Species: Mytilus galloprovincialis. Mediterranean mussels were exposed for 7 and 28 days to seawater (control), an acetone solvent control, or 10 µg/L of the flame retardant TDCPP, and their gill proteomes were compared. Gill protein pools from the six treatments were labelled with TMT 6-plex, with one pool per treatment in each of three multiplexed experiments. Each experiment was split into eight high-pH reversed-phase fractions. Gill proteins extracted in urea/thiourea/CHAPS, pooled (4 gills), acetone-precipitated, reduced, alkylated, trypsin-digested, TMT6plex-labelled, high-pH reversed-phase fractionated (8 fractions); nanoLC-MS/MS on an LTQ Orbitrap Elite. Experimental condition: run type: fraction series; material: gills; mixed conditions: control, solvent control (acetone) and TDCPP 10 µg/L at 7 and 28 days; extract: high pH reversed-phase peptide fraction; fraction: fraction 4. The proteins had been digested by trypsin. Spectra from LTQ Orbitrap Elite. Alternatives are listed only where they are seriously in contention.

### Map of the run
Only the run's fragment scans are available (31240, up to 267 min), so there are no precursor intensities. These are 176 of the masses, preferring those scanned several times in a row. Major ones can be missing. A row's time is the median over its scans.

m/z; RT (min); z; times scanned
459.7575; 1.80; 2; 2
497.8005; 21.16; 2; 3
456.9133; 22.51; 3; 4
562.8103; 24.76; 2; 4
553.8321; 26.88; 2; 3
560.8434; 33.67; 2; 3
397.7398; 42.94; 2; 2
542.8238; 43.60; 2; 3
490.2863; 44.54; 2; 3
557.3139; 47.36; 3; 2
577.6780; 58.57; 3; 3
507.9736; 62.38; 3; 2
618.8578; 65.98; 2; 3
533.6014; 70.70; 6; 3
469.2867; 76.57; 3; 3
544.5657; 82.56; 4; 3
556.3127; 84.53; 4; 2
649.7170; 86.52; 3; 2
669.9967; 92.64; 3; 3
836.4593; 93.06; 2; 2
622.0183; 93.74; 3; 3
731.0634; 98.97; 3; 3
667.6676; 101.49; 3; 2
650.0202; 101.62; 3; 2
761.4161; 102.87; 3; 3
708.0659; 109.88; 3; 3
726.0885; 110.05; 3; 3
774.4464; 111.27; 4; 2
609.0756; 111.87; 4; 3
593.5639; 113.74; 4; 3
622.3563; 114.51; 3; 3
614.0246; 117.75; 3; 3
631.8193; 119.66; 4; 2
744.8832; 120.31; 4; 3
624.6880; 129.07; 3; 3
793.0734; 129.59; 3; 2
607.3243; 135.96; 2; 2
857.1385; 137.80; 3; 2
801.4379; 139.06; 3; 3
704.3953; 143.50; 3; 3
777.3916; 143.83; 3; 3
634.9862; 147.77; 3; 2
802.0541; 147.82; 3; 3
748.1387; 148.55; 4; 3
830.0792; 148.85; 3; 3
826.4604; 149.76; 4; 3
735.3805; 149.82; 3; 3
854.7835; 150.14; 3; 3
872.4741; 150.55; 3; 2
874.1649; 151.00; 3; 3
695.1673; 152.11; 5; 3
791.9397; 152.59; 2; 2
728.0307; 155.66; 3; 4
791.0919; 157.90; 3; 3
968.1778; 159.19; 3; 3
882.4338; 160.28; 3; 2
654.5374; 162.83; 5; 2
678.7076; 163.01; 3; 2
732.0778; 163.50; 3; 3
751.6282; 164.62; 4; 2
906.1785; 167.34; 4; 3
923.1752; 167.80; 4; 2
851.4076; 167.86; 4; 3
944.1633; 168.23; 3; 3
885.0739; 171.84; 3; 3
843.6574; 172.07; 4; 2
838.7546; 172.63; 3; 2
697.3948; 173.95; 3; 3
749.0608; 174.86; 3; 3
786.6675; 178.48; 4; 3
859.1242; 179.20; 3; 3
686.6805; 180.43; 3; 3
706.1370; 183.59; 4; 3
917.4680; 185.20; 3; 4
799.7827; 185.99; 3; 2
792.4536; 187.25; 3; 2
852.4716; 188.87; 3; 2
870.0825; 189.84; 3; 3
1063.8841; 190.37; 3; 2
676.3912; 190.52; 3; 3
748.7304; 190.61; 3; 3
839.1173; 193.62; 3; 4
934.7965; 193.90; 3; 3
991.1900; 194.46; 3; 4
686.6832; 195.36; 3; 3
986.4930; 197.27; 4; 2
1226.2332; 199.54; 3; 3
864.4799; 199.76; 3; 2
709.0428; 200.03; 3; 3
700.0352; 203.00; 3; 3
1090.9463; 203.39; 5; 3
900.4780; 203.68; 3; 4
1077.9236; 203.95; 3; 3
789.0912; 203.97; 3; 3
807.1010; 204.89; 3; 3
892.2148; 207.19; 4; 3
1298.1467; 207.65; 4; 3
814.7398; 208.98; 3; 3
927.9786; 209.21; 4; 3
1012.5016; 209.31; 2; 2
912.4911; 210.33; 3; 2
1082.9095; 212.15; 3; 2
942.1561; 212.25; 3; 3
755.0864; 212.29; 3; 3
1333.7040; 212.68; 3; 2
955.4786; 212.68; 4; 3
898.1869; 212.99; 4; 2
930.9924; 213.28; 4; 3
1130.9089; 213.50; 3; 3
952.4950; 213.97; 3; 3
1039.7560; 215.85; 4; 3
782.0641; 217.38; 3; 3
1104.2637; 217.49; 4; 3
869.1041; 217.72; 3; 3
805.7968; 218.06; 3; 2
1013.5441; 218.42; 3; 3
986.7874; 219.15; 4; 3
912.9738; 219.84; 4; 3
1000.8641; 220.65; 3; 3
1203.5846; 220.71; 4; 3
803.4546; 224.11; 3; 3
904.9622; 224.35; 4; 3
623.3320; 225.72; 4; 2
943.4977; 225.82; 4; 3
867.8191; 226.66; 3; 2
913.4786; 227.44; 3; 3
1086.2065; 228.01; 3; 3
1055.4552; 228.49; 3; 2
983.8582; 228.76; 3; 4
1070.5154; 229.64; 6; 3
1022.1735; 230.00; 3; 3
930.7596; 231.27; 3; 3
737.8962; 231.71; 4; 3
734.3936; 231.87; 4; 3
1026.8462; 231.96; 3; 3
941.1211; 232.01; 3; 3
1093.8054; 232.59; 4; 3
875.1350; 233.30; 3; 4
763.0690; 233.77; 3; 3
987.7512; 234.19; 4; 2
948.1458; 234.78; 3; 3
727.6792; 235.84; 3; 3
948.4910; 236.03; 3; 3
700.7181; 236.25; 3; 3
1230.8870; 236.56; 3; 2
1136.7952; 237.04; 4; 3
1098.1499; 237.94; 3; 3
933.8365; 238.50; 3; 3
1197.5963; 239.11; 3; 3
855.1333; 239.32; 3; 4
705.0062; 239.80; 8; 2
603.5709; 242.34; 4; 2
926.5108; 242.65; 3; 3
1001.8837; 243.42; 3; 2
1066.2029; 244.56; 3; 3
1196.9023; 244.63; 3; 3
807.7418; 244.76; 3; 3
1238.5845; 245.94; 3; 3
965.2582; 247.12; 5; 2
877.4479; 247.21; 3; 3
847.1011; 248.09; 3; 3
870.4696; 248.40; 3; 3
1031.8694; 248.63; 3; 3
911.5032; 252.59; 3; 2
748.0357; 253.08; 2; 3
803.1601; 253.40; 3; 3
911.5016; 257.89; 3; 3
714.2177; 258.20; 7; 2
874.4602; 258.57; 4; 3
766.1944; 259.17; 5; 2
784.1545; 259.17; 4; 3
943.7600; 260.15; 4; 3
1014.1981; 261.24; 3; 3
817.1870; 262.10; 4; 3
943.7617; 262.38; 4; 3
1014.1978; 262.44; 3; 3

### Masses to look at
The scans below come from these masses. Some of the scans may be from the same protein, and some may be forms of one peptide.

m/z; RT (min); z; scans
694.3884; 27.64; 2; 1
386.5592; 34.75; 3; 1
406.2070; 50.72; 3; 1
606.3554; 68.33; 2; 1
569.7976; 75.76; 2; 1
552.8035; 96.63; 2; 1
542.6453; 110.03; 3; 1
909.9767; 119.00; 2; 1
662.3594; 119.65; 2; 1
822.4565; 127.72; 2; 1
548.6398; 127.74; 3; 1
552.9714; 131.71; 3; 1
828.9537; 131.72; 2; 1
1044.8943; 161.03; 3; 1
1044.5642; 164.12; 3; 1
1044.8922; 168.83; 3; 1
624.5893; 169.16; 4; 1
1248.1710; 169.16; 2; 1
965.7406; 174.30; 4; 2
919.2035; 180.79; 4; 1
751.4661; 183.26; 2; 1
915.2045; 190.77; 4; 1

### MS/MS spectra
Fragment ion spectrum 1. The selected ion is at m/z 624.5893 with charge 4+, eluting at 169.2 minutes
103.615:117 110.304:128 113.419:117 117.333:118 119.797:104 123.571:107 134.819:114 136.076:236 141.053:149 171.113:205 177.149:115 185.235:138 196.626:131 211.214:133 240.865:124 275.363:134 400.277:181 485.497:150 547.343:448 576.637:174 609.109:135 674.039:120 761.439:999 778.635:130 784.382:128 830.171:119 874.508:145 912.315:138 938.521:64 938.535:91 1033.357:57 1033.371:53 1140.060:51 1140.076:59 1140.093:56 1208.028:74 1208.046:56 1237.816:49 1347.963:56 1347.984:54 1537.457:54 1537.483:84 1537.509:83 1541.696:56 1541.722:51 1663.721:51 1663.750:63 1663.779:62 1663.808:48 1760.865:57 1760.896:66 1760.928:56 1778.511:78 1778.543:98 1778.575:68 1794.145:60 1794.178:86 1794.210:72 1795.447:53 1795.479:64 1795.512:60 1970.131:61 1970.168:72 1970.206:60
Best candidate: [+229.1629]-AVFVDLEPTVVDEVRTGTYR
How sure: low
From: Tubulin alpha chain (MGAL_10B003789, A0A8B6G8A7), if the peptide is right
Identified fragments: {"b5": 761.439, "b3": 547.343, "Y immonium": 136.076, "b2": 400.277, "b6": 874.508}

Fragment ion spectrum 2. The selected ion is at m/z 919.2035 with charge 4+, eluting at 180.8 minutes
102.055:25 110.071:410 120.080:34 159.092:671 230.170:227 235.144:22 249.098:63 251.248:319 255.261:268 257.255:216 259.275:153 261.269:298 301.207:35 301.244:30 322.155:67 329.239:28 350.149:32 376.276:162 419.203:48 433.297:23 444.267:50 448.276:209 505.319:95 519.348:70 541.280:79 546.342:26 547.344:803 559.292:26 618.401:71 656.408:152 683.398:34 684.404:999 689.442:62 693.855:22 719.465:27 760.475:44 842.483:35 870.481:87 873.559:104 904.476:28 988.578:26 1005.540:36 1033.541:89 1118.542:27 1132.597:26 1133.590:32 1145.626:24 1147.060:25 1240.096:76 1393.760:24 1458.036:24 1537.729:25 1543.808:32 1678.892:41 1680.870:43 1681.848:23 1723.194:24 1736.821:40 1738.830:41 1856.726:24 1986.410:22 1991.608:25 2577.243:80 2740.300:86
Best candidate: [+229.1629]-AFVHWYVGEGM[+15.9949]EEGEFSEAREDLAALEK[+229.1629]
How sure: very high
From: Tubulin alpha chain (MGAL_10B003789, A0A8B6G8A7)
Identified fragments: {"b4": 684.404, "b3": 547.344, "W immonium": 159.092, "H immonium": 110.071, "whole tag": 230.170, "b2": 448.276, "y1": 376.276, "a4": 656.408, "y6": 873.559, "y2": 505.319, "b6": 1033.541, "b5": 870.481, "y23-CH4SO": 2740.300, "y22-CH4SO": 2577.243, "y3": 618.401, "a3": 519.348, "int WY-CO": 322.155, "y4": 689.442, "y5": 760.475, "a5": 842.483, "b1": 301.207, "F immonium": 120.080, "y12-NH3": 1543.808, "int WY": 350.149, "y7": 988.578, "E immonium": 102.055}

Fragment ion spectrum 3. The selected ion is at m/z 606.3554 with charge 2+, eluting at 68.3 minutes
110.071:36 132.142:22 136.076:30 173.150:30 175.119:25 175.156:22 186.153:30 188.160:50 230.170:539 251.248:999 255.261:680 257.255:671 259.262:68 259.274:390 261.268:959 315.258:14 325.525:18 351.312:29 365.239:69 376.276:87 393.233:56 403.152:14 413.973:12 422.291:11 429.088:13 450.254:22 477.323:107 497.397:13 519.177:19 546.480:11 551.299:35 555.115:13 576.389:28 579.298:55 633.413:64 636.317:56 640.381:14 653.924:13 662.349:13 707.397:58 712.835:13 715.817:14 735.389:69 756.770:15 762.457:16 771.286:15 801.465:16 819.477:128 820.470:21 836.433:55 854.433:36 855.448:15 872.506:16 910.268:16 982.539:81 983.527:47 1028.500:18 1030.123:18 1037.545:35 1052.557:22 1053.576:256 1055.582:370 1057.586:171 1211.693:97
Best candidate: [+229.1629]-YGEGVTK[+229.1629]
How sure: high
From: Hydroxyacid-oxoacid transhydrogenase (MGAL_10B011767, A0A8B6DRB8)
Identified fragments: {"whole tag": 230.170, "y6": 819.477, "y2": 477.323, "y1": 376.276, "b5": 735.389, "a1": 365.239, "y4": 633.413, "a5": 707.397, "b4": 636.317, "b1": 393.233, "b3": 579.298, "b6": 836.433, "a3": 551.299, "Y immonium": 136.076, "y3": 576.389, "b2": 450.254, "y5": 762.457, "y6-H2O": 801.465}

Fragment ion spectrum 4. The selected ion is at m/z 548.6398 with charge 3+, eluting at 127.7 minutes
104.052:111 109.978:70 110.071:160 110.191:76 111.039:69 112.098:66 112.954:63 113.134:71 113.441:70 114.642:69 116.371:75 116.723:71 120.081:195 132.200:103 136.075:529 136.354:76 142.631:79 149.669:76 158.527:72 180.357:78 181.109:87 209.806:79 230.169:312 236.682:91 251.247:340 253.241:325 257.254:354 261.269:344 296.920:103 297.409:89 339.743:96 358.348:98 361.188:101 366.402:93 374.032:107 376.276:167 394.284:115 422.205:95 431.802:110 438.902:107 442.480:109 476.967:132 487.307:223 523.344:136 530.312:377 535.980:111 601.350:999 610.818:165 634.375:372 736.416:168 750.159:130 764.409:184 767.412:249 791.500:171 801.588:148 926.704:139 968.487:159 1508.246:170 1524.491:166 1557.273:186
Best candidate: [+229.1629]-ATQAYIEDFK[+229.1629]
How sure: very high
From: Meiosis-specific nuclear structural protein 1 (MGAL_10B002829, A0A8B6FQY4)
Identified fragments: {"b4": 601.350, "Y immonium": 136.075, "b3": 530.312, "whole tag": 230.169, "y4": 767.412, "F immonium": 120.081, "b5": 764.409, "a5": 736.416, "y1": 376.276, "y2": 523.344}

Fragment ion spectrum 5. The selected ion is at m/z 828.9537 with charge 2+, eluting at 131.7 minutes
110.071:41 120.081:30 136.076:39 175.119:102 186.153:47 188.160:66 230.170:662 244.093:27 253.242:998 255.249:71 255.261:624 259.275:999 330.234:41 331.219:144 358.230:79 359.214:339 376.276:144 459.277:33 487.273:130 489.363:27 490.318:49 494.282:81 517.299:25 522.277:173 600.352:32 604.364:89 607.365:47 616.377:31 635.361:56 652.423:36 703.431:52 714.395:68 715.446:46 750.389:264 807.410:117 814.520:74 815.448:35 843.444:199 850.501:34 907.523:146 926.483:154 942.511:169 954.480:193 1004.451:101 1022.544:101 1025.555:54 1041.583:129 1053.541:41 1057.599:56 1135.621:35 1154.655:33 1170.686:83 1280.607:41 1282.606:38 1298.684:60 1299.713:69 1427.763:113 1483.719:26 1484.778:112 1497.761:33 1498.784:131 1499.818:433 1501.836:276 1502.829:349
Best candidate: [+229.1629]-EYIDGFVNNK[+229.1629]
How sure: very high
From: EF-hand domain-containing protein (MGAL_10B051891, A0A8B6DN95)
Identified fragments: {"whole tag": 230.170, "b1": 359.214, "b4": 750.389, "b6": 954.480, "b2": 522.277, "a6": 926.483, "y6": 907.523, "a1": 331.219, "y1": 376.276, "b5": 807.410, "y7": 1022.544, "y3": 604.364, "a2": 494.282, "y9": 1298.684, "b3": 635.361, "a7": 1025.555, "y4": 703.431, "y2": 490.318, "a3": 607.365, "b7": 1053.541, "Y immonium": 136.076, "y8": 1135.621, "y5": 850.501, "F immonium": 120.081}

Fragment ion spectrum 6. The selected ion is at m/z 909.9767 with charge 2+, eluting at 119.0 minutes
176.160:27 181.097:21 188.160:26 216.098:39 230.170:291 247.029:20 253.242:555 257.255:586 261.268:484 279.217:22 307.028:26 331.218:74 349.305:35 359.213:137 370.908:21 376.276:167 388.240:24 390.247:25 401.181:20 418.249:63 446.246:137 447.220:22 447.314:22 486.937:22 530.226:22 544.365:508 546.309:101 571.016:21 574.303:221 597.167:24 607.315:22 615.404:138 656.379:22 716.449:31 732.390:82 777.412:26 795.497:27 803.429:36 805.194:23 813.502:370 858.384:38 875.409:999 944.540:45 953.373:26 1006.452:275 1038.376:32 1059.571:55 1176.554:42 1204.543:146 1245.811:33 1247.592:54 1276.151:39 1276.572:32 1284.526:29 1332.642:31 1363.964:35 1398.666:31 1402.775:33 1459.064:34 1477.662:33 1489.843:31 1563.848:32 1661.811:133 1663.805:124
Best candidate: [+229.1629]-ESQWDMPTAPAK[+229.1629]
How sure: very high
From: Peptidyl-prolyl cis-trans isomerase (MGAL_10B016278, A0A8B6C609)
Identified fragments: {"b5": 875.409, "y3": 544.365, "y6": 813.502, "whole tag": 230.170, "b6": 1006.452, "b3": 574.303, "y1": 376.276, "b8": 1204.543, "y4": 615.404, "b1": 359.213, "b2": 446.246, "a3": 546.309, "a1": 331.218, "a2": 418.249, "y8": 1059.571, "y7": 944.540, "a8": 1176.554, "int SQ": 216.098, "b5-NH3": 858.384, "y5": 716.449, "y6-H2O": 795.497, "y2": 447.314}

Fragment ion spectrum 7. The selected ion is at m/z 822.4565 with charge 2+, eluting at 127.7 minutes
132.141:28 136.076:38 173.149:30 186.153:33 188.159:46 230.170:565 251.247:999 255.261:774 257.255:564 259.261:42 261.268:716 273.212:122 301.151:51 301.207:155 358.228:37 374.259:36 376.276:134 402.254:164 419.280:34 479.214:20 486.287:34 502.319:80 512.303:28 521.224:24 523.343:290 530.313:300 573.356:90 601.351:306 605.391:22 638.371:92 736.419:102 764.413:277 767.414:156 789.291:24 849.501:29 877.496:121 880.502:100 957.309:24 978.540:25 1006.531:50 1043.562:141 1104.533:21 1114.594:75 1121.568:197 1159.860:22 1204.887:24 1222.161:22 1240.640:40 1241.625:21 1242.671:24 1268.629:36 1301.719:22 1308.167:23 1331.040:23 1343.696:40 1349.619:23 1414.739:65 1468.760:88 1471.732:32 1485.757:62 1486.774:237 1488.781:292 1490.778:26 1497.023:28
The same neutral mass as scan 4, at another charge and at about the same time. Shared peaks include that scan's b3, b4, b5, y1, y2 and y4.
Best candidate: [+229.1629]-ATQAYIEDFK[+229.1629]
How sure: very high
From: Meiosis-specific nuclear structural protein 1 (MGAL_10B002829, A0A8B6FQY4)
Identified fragments: {"whole tag": 230.170, "b4": 601.351, "b3": 530.313, "y2": 523.343, "b5": 764.413, "b8": 1121.568, "b2": 402.254, "y4": 767.414, "b1": 301.207, "y6": 1043.562, "y1": 376.276, "a1": 273.212, "b6": 877.496, "a5": 736.419, "y5": 880.502, "y3": 638.371, "a4": 573.356, "a3": 502.319, "y7": 1114.594, "int TQA": 301.151, "b7": 1006.531, "y9": 1343.696, "a9": 1240.640, "Y immonium": 136.076, "b9": 1268.629, "a2": 374.259, "a6": 849.501, "b3-H2O": 512.303, "a7": 978.540, "int YIED": 521.224, "b8-NH3": 1104.533}

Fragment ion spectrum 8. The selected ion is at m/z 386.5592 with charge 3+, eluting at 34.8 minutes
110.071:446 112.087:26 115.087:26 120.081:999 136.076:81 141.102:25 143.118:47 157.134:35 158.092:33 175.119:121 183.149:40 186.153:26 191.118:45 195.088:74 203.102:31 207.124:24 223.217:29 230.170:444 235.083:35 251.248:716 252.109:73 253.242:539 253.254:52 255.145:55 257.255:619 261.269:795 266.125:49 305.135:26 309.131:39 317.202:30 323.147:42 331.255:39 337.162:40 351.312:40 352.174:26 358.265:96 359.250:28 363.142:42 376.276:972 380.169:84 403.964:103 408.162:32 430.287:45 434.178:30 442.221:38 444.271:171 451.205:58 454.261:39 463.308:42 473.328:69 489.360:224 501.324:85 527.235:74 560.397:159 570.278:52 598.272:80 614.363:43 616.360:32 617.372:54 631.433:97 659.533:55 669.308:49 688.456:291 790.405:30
Best candidate: FANHGAAIK[+229.1629]
How sure: very high
From: Splicing factor, proline- and glutamine-rich (MGAL_10B093700, A0A8B6G424)
Identified fragments: {"F immonium": 120.081, "y1": 376.276, "H immonium": 110.071, "whole tag": 230.170, "y5": 688.456, "y2": 489.360, "y3": 560.397, "y4": 631.433, "y1-H2O": 358.265, "int ANHG": 380.169, "b6": 598.272, "b5": 527.235, "a6": 570.278, "int HGA": 266.125, "b7": 669.308, "a2": 191.118, "int ANH": 323.147, "int HGAA": 337.162, "int NHG": 309.131, "y1-NH3": 359.250}

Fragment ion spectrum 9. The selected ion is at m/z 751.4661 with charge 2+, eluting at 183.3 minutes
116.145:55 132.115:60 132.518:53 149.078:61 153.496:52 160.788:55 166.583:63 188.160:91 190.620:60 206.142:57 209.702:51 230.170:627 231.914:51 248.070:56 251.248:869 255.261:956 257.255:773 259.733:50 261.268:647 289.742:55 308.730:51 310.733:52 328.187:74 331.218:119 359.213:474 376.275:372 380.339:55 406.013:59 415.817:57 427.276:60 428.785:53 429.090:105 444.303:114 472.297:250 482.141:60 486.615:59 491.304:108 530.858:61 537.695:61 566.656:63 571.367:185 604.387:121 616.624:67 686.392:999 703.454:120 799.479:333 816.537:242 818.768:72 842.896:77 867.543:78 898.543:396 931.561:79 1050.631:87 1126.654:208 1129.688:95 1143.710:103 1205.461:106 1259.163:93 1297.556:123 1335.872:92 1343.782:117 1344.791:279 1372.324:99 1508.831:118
Best candidate: [+229.1629]-EIVDLVLDK[+229.1629]
How sure: very high
From: a variant or close relative of Tubulin alpha chain (MGAL_10B003789, A0A8B6G8A7)
Identified fragments: {"b4": 686.392, "whole tag": 230.170, "b1": 359.213, "b6": 898.543, "y1": 376.275, "b5": 799.479, "b2": 472.297, "y5": 816.537, "b8": 1126.654, "b3": 571.367, "y3": 604.387, "y4": 703.454, "a1": 331.218, "a2": 444.303, "y2": 491.304, "y8": 1143.710, "y6": 931.561, "int IVD": 328.187}

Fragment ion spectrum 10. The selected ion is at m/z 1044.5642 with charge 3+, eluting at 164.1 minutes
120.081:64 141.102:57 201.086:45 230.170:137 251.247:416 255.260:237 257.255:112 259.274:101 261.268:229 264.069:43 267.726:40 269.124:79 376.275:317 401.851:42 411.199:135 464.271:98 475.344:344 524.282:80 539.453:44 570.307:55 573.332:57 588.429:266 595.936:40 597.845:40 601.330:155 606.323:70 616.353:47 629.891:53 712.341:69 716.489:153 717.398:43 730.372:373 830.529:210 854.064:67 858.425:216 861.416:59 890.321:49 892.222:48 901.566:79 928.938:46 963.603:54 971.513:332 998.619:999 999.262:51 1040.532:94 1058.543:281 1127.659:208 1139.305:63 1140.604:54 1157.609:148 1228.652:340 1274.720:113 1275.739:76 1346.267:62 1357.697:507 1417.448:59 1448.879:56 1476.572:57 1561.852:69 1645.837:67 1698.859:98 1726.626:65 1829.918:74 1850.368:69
Best candidate: [+229.1629]-AYHEQLSVAEITNATFEPANQLVK[+229.1629]
How sure: very high
From: a variant or close relative of Tubulin alpha chain (MGAL_10B003789, A0A8B6G8A7)
Identified fragments: {"y7": 998.619, "b10": 1357.697, "b4": 730.372, "y2": 475.344, "b9": 1228.652, "b6": 971.513, "y1": 376.275, "b7": 1058.543, "y3": 588.429, "b5": 858.425, "y5": 830.529, "y8": 1127.659, "b3": 601.330, "y4": 716.489, "b8": 1157.609, "whole tag": 230.170, "int PANQ": 411.199, "y9": 1274.720, "b2": 464.271, "b7-H2O": 1040.532, "int PANQL": 524.282, "y6": 901.566, "F immonium": 120.081, "a3": 573.332, "b8-H2O²⁺": 570.307, "int AE": 201.086}

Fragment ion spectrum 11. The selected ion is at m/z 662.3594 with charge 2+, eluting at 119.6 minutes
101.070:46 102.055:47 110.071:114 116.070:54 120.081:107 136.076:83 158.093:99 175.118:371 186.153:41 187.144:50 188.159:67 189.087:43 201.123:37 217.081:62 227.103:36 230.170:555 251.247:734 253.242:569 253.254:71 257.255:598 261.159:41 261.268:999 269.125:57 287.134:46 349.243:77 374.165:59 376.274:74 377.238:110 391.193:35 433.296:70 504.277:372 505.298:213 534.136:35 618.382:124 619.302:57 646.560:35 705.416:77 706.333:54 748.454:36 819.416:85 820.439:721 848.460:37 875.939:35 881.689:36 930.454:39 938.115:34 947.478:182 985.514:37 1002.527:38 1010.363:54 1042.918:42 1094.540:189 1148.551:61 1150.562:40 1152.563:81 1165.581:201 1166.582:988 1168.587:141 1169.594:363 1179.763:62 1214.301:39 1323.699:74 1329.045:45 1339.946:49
Best candidate: [+229.1629]-FQISDISER
How sure: very high
From: Inhibitor of nuclear factor kappa B-1 (MGAL_10B070715, W5XUA4)
Identified fragments: {"b5": 820.439, "whole tag": 230.170, "y4": 504.277, "y1": 175.118, "b2": 505.298, "y8": 947.478, "b3": 618.382, "b1": 377.238, "F immonium": 120.081, "y1-NH3": 158.093, "y7": 819.416, "a1": 349.243, "b4": 705.416, "y3-NH3": 374.165, "y5": 619.302, "y6": 706.333, "E immonium": 102.055, "y2-NH3": 287.134, "Q immonium": 101.070, "y8-NH3": 930.454, "y3": 391.193}

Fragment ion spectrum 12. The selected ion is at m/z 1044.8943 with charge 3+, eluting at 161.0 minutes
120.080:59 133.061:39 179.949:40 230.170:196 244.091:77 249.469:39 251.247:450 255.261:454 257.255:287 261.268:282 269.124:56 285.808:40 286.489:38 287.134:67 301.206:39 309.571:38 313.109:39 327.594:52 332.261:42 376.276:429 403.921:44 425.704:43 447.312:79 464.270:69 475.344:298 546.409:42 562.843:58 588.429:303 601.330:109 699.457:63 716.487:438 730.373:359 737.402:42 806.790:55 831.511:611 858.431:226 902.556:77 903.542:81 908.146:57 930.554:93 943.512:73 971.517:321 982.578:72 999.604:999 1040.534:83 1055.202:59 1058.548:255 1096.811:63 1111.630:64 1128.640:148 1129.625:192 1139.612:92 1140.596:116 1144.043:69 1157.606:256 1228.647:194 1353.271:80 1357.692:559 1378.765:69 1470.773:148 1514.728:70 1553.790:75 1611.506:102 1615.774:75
Against scan 10, the neutral mass is about 0.99 Da heavier. Shared peaks include that scan's b7, b8, b9, b10, y1, y2, y3 and y4. Moved by the same mass: scan 10's y5 to 831.511, y6 to 902.556, y7 to 999.604, y8 to 1128.640.
Best candidate: [+229.1629]-AYHEQLSVAEITNATFEPAN[+0.9840]QLVK[+229.1629]
How sure: very high
From: a variant or close relative of Tubulin alpha chain (MGAL_10B003789, A0A8B6G8A7)
Identified fragments: {"y7": 999.604, "y5": 831.511, "b10": 1357.692, "y4": 716.487, "y1": 376.276, "b4": 730.373, "b6": 971.517, "y3": 588.429, "y2": 475.344, "b8": 1157.606, "b7": 1058.548, "b5": 858.431, "whole tag": 230.170, "b9": 1228.647, "a8": 1129.625, "y8": 1128.640, "b11": 1470.773, "b8-NH3": 1140.596, "b3": 601.330, "b8-H2O": 1139.612, "b7-H2O": 1040.534, "int N[+0.9840]Q": 244.091, "y6": 902.556, "y7-NH3": 982.578, "b2": 464.270, "int TNA": 287.134, "y4-NH3": 699.457, "F immonium": 120.080, "int TNA-H2O": 269.124, "b1": 301.206}

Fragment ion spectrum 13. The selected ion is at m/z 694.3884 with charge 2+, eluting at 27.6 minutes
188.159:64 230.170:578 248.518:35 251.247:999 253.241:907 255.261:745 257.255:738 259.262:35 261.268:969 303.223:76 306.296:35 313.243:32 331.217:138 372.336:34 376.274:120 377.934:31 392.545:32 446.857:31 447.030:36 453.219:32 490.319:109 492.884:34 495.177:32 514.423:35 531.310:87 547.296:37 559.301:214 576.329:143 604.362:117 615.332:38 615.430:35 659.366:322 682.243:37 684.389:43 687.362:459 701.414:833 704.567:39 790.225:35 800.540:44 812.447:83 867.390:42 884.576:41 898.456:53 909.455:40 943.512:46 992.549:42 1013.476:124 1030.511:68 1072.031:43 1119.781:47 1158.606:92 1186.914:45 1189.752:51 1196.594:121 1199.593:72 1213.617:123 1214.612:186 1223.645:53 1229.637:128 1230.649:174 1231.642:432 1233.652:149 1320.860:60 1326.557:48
Best candidate: [+229.1629]-TNNQPNNK[+229.1629]
How sure: very high
From: Splicing factor, proline- and glutamine-rich (MGAL_10B093700, A0A8B6G424)
Identified fragments: {"y4": 701.414, "whole tag": 230.170, "b4": 687.362, "a4": 659.366, "b3": 559.301, "b1": 331.217, "y1": 376.274, "y3": 604.362, "y2": 490.319, "a3": 531.310, "y5-NH3": 812.447, "a1": 303.223, "b6": 898.456, "y6": 943.512, "y4-NH3": 684.389}

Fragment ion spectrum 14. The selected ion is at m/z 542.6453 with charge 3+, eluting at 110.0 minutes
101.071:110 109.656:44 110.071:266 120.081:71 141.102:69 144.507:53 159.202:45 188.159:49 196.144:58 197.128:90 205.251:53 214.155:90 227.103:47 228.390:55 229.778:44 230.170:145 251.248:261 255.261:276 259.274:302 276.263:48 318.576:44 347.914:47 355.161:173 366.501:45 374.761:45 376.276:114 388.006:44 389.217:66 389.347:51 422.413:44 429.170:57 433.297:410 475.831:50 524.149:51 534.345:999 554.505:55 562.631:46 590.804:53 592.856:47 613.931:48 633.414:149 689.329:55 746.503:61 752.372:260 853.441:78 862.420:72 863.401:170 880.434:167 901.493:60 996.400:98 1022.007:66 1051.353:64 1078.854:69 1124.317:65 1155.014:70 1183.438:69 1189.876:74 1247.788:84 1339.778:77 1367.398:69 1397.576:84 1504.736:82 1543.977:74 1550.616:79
Best candidate: QLFHPEQLVTGK[+229.1629]
How sure: very high
From: a variant or close relative of Tubulin alpha chain (MGAL_10B003789, A0A8B6G8A7)
Identified fragments: {"y3": 534.345, "y2": 433.297, "H immonium": 110.071, "b6": 752.372, "int PEQ": 355.161, "b7-NH3": 863.401, "b7": 880.434, "y4": 633.414, "whole tag": 230.170, "y1": 376.276, "a1": 101.071, "a2": 214.155, "b7-H2O": 862.420, "F immonium": 120.081, "b3": 389.217, "y5": 746.503, "int PE": 227.103}

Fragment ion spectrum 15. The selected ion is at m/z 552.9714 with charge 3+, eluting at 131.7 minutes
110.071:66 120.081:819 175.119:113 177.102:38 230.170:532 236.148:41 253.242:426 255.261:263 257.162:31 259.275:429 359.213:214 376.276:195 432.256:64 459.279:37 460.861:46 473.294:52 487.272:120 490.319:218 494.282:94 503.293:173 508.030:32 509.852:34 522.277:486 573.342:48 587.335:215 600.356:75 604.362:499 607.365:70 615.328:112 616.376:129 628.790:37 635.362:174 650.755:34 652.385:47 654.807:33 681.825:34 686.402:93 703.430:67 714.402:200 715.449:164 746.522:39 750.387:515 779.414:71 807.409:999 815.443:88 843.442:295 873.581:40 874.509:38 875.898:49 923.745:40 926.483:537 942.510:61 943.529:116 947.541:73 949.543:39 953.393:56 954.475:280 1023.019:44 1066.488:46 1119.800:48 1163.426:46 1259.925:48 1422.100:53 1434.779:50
Same neutral mass as scan 5, at another charge and at about the same time. Recurring here: scan 5's b3, b4, b5, b6, y1, y2, y3 and y4.
Best candidate: [+229.1629]-EYIDGFVNNK[+229.1629]
How sure: very high
From: EF-hand domain-containing protein (MGAL_10B051891, A0A8B6DN95)
Identified fragments: {"b5": 807.409, "F immonium": 120.081, "a6": 926.483, "whole tag": 230.170, "b4": 750.387, "y3": 604.362, "b2": 522.277, "b6": 954.475, "y2": 490.319, "y3-NH3": 587.335, "b1": 359.213, "y1": 376.276, "b3": 635.362, "a2": 494.282, "y4-NH3": 686.402, "a5": 779.414, "a3": 607.365, "y4": 703.430, "y2-NH3": 473.294}

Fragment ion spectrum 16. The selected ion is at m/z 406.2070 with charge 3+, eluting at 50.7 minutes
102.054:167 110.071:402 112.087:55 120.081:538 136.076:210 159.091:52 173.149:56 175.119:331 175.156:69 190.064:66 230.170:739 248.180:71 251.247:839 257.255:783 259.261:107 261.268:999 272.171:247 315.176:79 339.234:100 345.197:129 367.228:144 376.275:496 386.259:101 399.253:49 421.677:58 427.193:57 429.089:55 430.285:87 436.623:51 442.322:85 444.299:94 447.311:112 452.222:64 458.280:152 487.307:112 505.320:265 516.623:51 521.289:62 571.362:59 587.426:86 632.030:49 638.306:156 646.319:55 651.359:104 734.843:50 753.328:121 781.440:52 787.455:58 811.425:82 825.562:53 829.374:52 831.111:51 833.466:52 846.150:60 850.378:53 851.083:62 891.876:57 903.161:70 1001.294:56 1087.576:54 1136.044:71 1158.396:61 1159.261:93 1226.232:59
Best candidate: [+229.1629]-HPDWYNR
How sure: very high
From: Uncharacterized protein (MGAL_10B008064, A0A8B6E8Z8)
Identified fragments: {"whole tag": 230.170, "H immonium": 110.071, "y1": 175.119, "Y immonium": 136.076, "y4": 638.306, "b1": 367.228, "y5": 753.328, "a1": 339.234, "y3": 452.222, "R-NH3 immonium": 112.087, "y6": 850.378, "W immonium": 159.091}

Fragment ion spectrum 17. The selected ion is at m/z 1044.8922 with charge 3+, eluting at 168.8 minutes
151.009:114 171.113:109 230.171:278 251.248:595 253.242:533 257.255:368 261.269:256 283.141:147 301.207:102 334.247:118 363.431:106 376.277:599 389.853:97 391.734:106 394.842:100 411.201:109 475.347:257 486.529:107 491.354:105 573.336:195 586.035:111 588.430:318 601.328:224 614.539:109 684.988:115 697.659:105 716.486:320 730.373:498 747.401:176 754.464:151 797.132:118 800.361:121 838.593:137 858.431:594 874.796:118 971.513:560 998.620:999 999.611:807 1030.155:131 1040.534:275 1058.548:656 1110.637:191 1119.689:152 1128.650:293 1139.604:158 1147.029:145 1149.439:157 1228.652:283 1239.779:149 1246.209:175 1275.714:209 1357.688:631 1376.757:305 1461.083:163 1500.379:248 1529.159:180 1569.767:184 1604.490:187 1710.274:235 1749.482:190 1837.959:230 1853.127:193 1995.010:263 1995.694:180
The same precursor as scan 12, but 8 min later. The peaks in common include scan 12's b9, b10, y1, y2, y3, y4, y7 and y8.
Best candidate: [+229.1629]-AYHEQLSVAEITNATFEPAN[+0.9840]QLVK[+229.1629]
How sure: high
From: a variant or close relative of Tubulin alpha chain (MGAL_10B003789, A0A8B6G8A7)
Identified fragments: {"y7": 999.611, "b7": 1058.548, "b10": 1357.688, "y1": 376.277, "b5": 858.431, "b6": 971.513, "b4": 730.373, "y4": 716.486, "y3": 588.430, "y10": 1376.757, "y8": 1128.650, "b9": 1228.652, "whole tag": 230.171, "b7-H2O": 1040.534, "y2": 475.347, "b3": 601.328, "y9": 1275.714, "a3": 573.336, "y8-H2O": 1110.637, "b8-H2O": 1139.604, "int VA": 171.113, "b1": 301.207}

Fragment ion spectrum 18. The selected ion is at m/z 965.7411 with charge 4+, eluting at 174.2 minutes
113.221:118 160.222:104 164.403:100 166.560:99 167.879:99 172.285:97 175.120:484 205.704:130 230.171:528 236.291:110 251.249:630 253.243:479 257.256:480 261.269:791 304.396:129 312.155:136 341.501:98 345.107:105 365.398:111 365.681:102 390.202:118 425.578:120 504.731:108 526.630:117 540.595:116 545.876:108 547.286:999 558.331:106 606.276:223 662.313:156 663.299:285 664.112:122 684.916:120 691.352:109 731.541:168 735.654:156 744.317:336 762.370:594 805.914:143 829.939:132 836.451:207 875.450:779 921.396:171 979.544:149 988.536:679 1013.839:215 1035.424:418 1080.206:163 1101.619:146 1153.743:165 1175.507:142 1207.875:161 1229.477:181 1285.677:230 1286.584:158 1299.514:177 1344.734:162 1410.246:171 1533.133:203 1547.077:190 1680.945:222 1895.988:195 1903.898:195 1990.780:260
Best candidate: [+229.1629]-C[+57.0215]TDGVLLLTAYPRPIMVEPVDVRDEEDGVSER
How sure: high
From: Splicing factor, proline- and glutamine-rich (MGAL_10B093700, A0A8B6G424)
Identified fragments: {"y5": 547.286, "b6": 875.450, "b7": 988.536, "b5": 762.370, "whole tag": 230.171, "y1": 175.120, "y9": 1035.424, "b4": 663.299, "b21²⁺": 1285.677, "b3": 606.276, "b13-H2O²⁺": 836.451, "y6": 662.313, "b8": 1101.619, "int PVD": 312.155, "b1": 390.202}

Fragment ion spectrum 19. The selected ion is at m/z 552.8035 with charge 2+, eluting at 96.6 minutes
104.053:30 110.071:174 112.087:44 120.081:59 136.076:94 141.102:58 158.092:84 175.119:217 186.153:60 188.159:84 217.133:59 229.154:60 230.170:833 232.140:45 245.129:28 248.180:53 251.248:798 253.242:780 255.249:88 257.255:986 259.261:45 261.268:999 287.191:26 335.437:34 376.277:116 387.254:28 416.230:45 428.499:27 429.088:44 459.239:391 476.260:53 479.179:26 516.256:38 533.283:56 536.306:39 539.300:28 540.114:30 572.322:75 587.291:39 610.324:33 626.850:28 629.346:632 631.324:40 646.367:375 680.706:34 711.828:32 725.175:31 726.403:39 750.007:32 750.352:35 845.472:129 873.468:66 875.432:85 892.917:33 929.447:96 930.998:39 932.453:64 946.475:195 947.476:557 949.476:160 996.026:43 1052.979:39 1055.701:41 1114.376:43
Best candidate: [+229.1629]-GGDLGPFGR
How sure: very high
From: Peptidyl-prolyl cis-trans isomerase (MGAL_10B016278, A0A8B6C609)
Identified fragments: {"whole tag": 230.170, "b5": 629.346, "b3": 459.239, "y6": 646.367, "y1": 175.119, "a7": 845.472, "y1-NH3": 158.092, "b4": 572.322, "b7": 873.468, "F immonium": 120.081, "y5": 533.283, "y4": 476.260, "y2": 232.140, "R-NH3 immonium": 112.087, "b6": 726.403, "y5-NH3": 516.256, "b1": 287.191}

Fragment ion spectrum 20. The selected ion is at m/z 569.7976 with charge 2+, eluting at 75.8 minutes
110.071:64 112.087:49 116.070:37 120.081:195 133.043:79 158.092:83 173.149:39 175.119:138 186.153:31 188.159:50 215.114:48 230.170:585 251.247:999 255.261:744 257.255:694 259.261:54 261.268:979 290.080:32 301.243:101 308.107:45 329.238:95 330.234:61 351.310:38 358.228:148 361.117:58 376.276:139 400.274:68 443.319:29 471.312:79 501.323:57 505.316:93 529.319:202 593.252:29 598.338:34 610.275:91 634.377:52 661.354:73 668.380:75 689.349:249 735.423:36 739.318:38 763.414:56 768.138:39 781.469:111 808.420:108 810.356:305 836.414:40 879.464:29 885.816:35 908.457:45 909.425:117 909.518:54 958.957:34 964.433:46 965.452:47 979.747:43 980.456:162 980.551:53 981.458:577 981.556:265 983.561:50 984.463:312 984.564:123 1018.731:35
Best candidate: [+229.1629]-VAEC[+57.0215]FAGR
How sure: very high
From: Regulator of chromosome condensation (MGAL_10B016071, A0A8B6D7C8)
Identified fragments: {"whole tag": 230.170, "y7": 810.356, "b4": 689.349, "b3": 529.319, "F immonium": 120.081, "y1": 175.119, "a5": 808.420, "a1": 301.243, "b1": 329.238, "y5": 610.275, "y1-NH3": 158.092, "C(cam) immonium": 133.043, "a4": 661.354, "b2": 400.274, "a3": 501.323, "R-NH3 immonium": 112.087, "y2-NH3": 215.114, "b5": 836.414, "y6": 739.318, "y5-NH3": 593.252}

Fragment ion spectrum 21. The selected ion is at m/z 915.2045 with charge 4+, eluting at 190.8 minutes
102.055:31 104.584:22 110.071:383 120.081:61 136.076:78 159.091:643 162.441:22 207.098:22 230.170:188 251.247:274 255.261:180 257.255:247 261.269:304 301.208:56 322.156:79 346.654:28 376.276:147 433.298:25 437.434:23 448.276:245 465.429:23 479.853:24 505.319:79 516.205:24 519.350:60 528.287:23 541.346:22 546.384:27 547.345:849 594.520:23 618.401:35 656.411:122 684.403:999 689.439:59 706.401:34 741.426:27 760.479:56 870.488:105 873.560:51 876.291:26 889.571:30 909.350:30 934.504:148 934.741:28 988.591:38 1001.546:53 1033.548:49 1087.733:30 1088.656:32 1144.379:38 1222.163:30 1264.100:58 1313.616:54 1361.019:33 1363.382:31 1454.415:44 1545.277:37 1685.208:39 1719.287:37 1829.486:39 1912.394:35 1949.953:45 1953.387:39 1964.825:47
Against scan 2, this peptide measures about 16.00 Da lighter. The peaks in common include scan 2's b6, y1, y2, y3, y4, y5, y6 and y7.
Best candidate: [+229.1629]-AFVHWYVGEGMEEGEFSEAREDLAALEK[+229.1629]
How sure: high
From: Tubulin alpha chain (MGAL_10B003789, A0A8B6G8A7)
Identified fragments: {"b4": 684.403, "b3": 547.345, "W immonium": 159.091, "H immonium": 110.071, "b2": 448.276, "whole tag": 230.170, "y1": 376.276, "a4": 656.411, "b5": 870.488, "y2": 505.319, "Y immonium": 136.076, "F immonium": 120.081, "a3": 519.350, "y4": 689.439, "y5": 760.479, "b1": 301.208, "y6": 873.560, "b6": 1033.548, "y7": 988.591, "y3": 618.401, "E immonium": 102.055}

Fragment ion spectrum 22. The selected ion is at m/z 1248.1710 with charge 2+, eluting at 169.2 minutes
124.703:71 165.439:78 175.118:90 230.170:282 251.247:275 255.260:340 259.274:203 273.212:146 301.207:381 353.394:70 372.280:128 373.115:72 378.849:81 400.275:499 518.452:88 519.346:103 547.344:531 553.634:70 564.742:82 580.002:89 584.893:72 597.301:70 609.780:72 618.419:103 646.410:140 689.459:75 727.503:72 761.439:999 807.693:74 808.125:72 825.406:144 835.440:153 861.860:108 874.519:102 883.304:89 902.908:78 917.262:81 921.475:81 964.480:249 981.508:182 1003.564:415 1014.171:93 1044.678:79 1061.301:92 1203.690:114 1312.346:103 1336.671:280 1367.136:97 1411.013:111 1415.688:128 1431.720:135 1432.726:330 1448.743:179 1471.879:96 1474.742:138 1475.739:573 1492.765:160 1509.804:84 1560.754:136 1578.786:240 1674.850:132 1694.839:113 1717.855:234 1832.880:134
Best candidate: [+229.1629]-AVFVDLEPTVVDEVRTGTYR
How sure: very high
From: Tubulin alpha chain (MGAL_10B003789, A0A8B6G8A7)
Identified fragments: {"b5": 761.439, "y13-NH3": 1475.739, "b3": 547.344, "b2": 400.275, "b7": 1003.564, "b1": 301.207, "whole tag": 230.170, "y8-NH3": 964.480, "y8": 981.508, "y13": 1492.765, "y7-NH3": 835.440, "a1": 273.212, "b4": 646.410, "a2": 372.280, "a3": 519.346, "a4": 618.419, "b6": 874.519, "y1": 175.118, "y5": 597.301}

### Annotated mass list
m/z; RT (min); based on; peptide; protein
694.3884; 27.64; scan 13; [+229.1629]-TNNQPNNK[+229.1629]; Splicing factor, proline- and glutamine-rich (A0A8B6G424)
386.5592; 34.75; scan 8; FANHGAAIK[+229.1629]; Splicing factor, proline- and glutamine-rich (A0A8B6G424)
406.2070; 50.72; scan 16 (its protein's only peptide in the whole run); [+229.1629]-HPDWYNR; Uncharacterized protein (A0A8B6E8Z8) (rests on one peptide)
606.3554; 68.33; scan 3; [+229.1629]-YGEGVTK[+229.1629]; Hydroxyacid-oxoacid transhydrogenase (A0A8B6DRB8)
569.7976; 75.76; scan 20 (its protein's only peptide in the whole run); [+229.1629]-VAEC[+57.0215]FAGR; Regulator of chromosome condensation (A0A8B6D7C8) (rests on one peptide)
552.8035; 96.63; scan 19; [+229.1629]-GGDLGPFGR; Peptidyl-prolyl cis-trans isomerase (A0A8B6C609)
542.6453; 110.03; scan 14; QLFHPEQLVTGK[+229.1629]; a variant or close relative of Tubulin alpha chain (A0A8B6G8A7)
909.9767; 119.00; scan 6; [+229.1629]-ESQWDMPTAPAK[+229.1629]; Peptidyl-prolyl cis-trans isomerase (A0A8B6C609)
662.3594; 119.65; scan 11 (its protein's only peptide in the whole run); [+229.1629]-FQISDISER; Inhibitor of nuclear factor kappa B-1 (W5XUA4) (rests on one peptide)
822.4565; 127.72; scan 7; [+229.1629]-ATQAYIEDFK[+229.1629]; Meiosis-specific nuclear structural protein 1 (A0A8B6FQY4)
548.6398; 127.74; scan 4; [+229.1629]-ATQAYIEDFK[+229.1629]; Meiosis-specific nuclear structural protein 1 (A0A8B6FQY4)
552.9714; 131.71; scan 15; [+229.1629]-EYIDGFVNNK[+229.1629]; EF-hand domain-containing protein (A0A8B6DN95)
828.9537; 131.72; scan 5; [+229.1629]-EYIDGFVNNK[+229.1629]; EF-hand domain-containing protein (A0A8B6DN95)
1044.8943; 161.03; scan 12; [+229.1629]-AYHEQLSVAEITNATFEPAN[+0.9840]QLVK[+229.1629]; a variant or close relative of Tubulin alpha chain (A0A8B6G8A7)
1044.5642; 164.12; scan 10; [+229.1629]-AYHEQLSVAEITNATFEPANQLVK[+229.1629]; a variant or close relative of Tubulin alpha chain (A0A8B6G8A7)
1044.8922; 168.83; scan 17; [+229.1629]-AYHEQLSVAEITNATFEPAN[+0.9840]QLVK[+229.1629]; a variant or close relative of Tubulin alpha chain (A0A8B6G8A7)
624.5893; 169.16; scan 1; [+229.1629]-AVFVDLEPTVVDEVRTGTYR (uncertain); Tubulin alpha chain (A0A8B6G8A7), if the peptide is right
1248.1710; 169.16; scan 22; [+229.1629]-AVFVDLEPTVVDEVRTGTYR; Tubulin alpha chain (A0A8B6G8A7)
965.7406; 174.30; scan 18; [+229.1629]-C[+57.0215]TDGVLLLTAYPRPIMVEPVDVRDEEDGVSER; Splicing factor, proline- and glutamine-rich (A0A8B6G424)
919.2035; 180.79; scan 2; [+229.1629]-AFVHWYVGEGM[+15.9949]EEGEFSEAREDLAALEK[+229.1629]; Tubulin alpha chain (A0A8B6G8A7)
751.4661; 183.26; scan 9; [+229.1629]-EIVDLVLDK[+229.1629]; a variant or close relative of Tubulin alpha chain (A0A8B6G8A7)
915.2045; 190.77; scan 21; [+229.1629]-AFVHWYVGEGMEEGEFSEAREDLAALEK[+229.1629]; Tubulin alpha chain (A0A8B6G8A7)

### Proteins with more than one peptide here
- Scans 2, 9, 10, 12, 14, 17, 21 and 22: 5 peptides of Tubulin alpha chain (MGAL_10B003789, A0A8B6G8A7) or of its close relatives. Scan 1 may belong here too.
- Scans 6 and 19: 2 peptides of Peptidyl-prolyl cis-trans isomerase (MGAL_10B016278, A0A8B6C609). These scans cover residues 28-39 and 109-117 of its 153 residues.
- Scans 8, 13 and 18: 3 peptides of Splicing factor, proline- and glutamine-rich (MGAL_10B093700, A0A8B6G424). These scans cover residues 9-16, 195-203 and 260-291 of its 366 residues.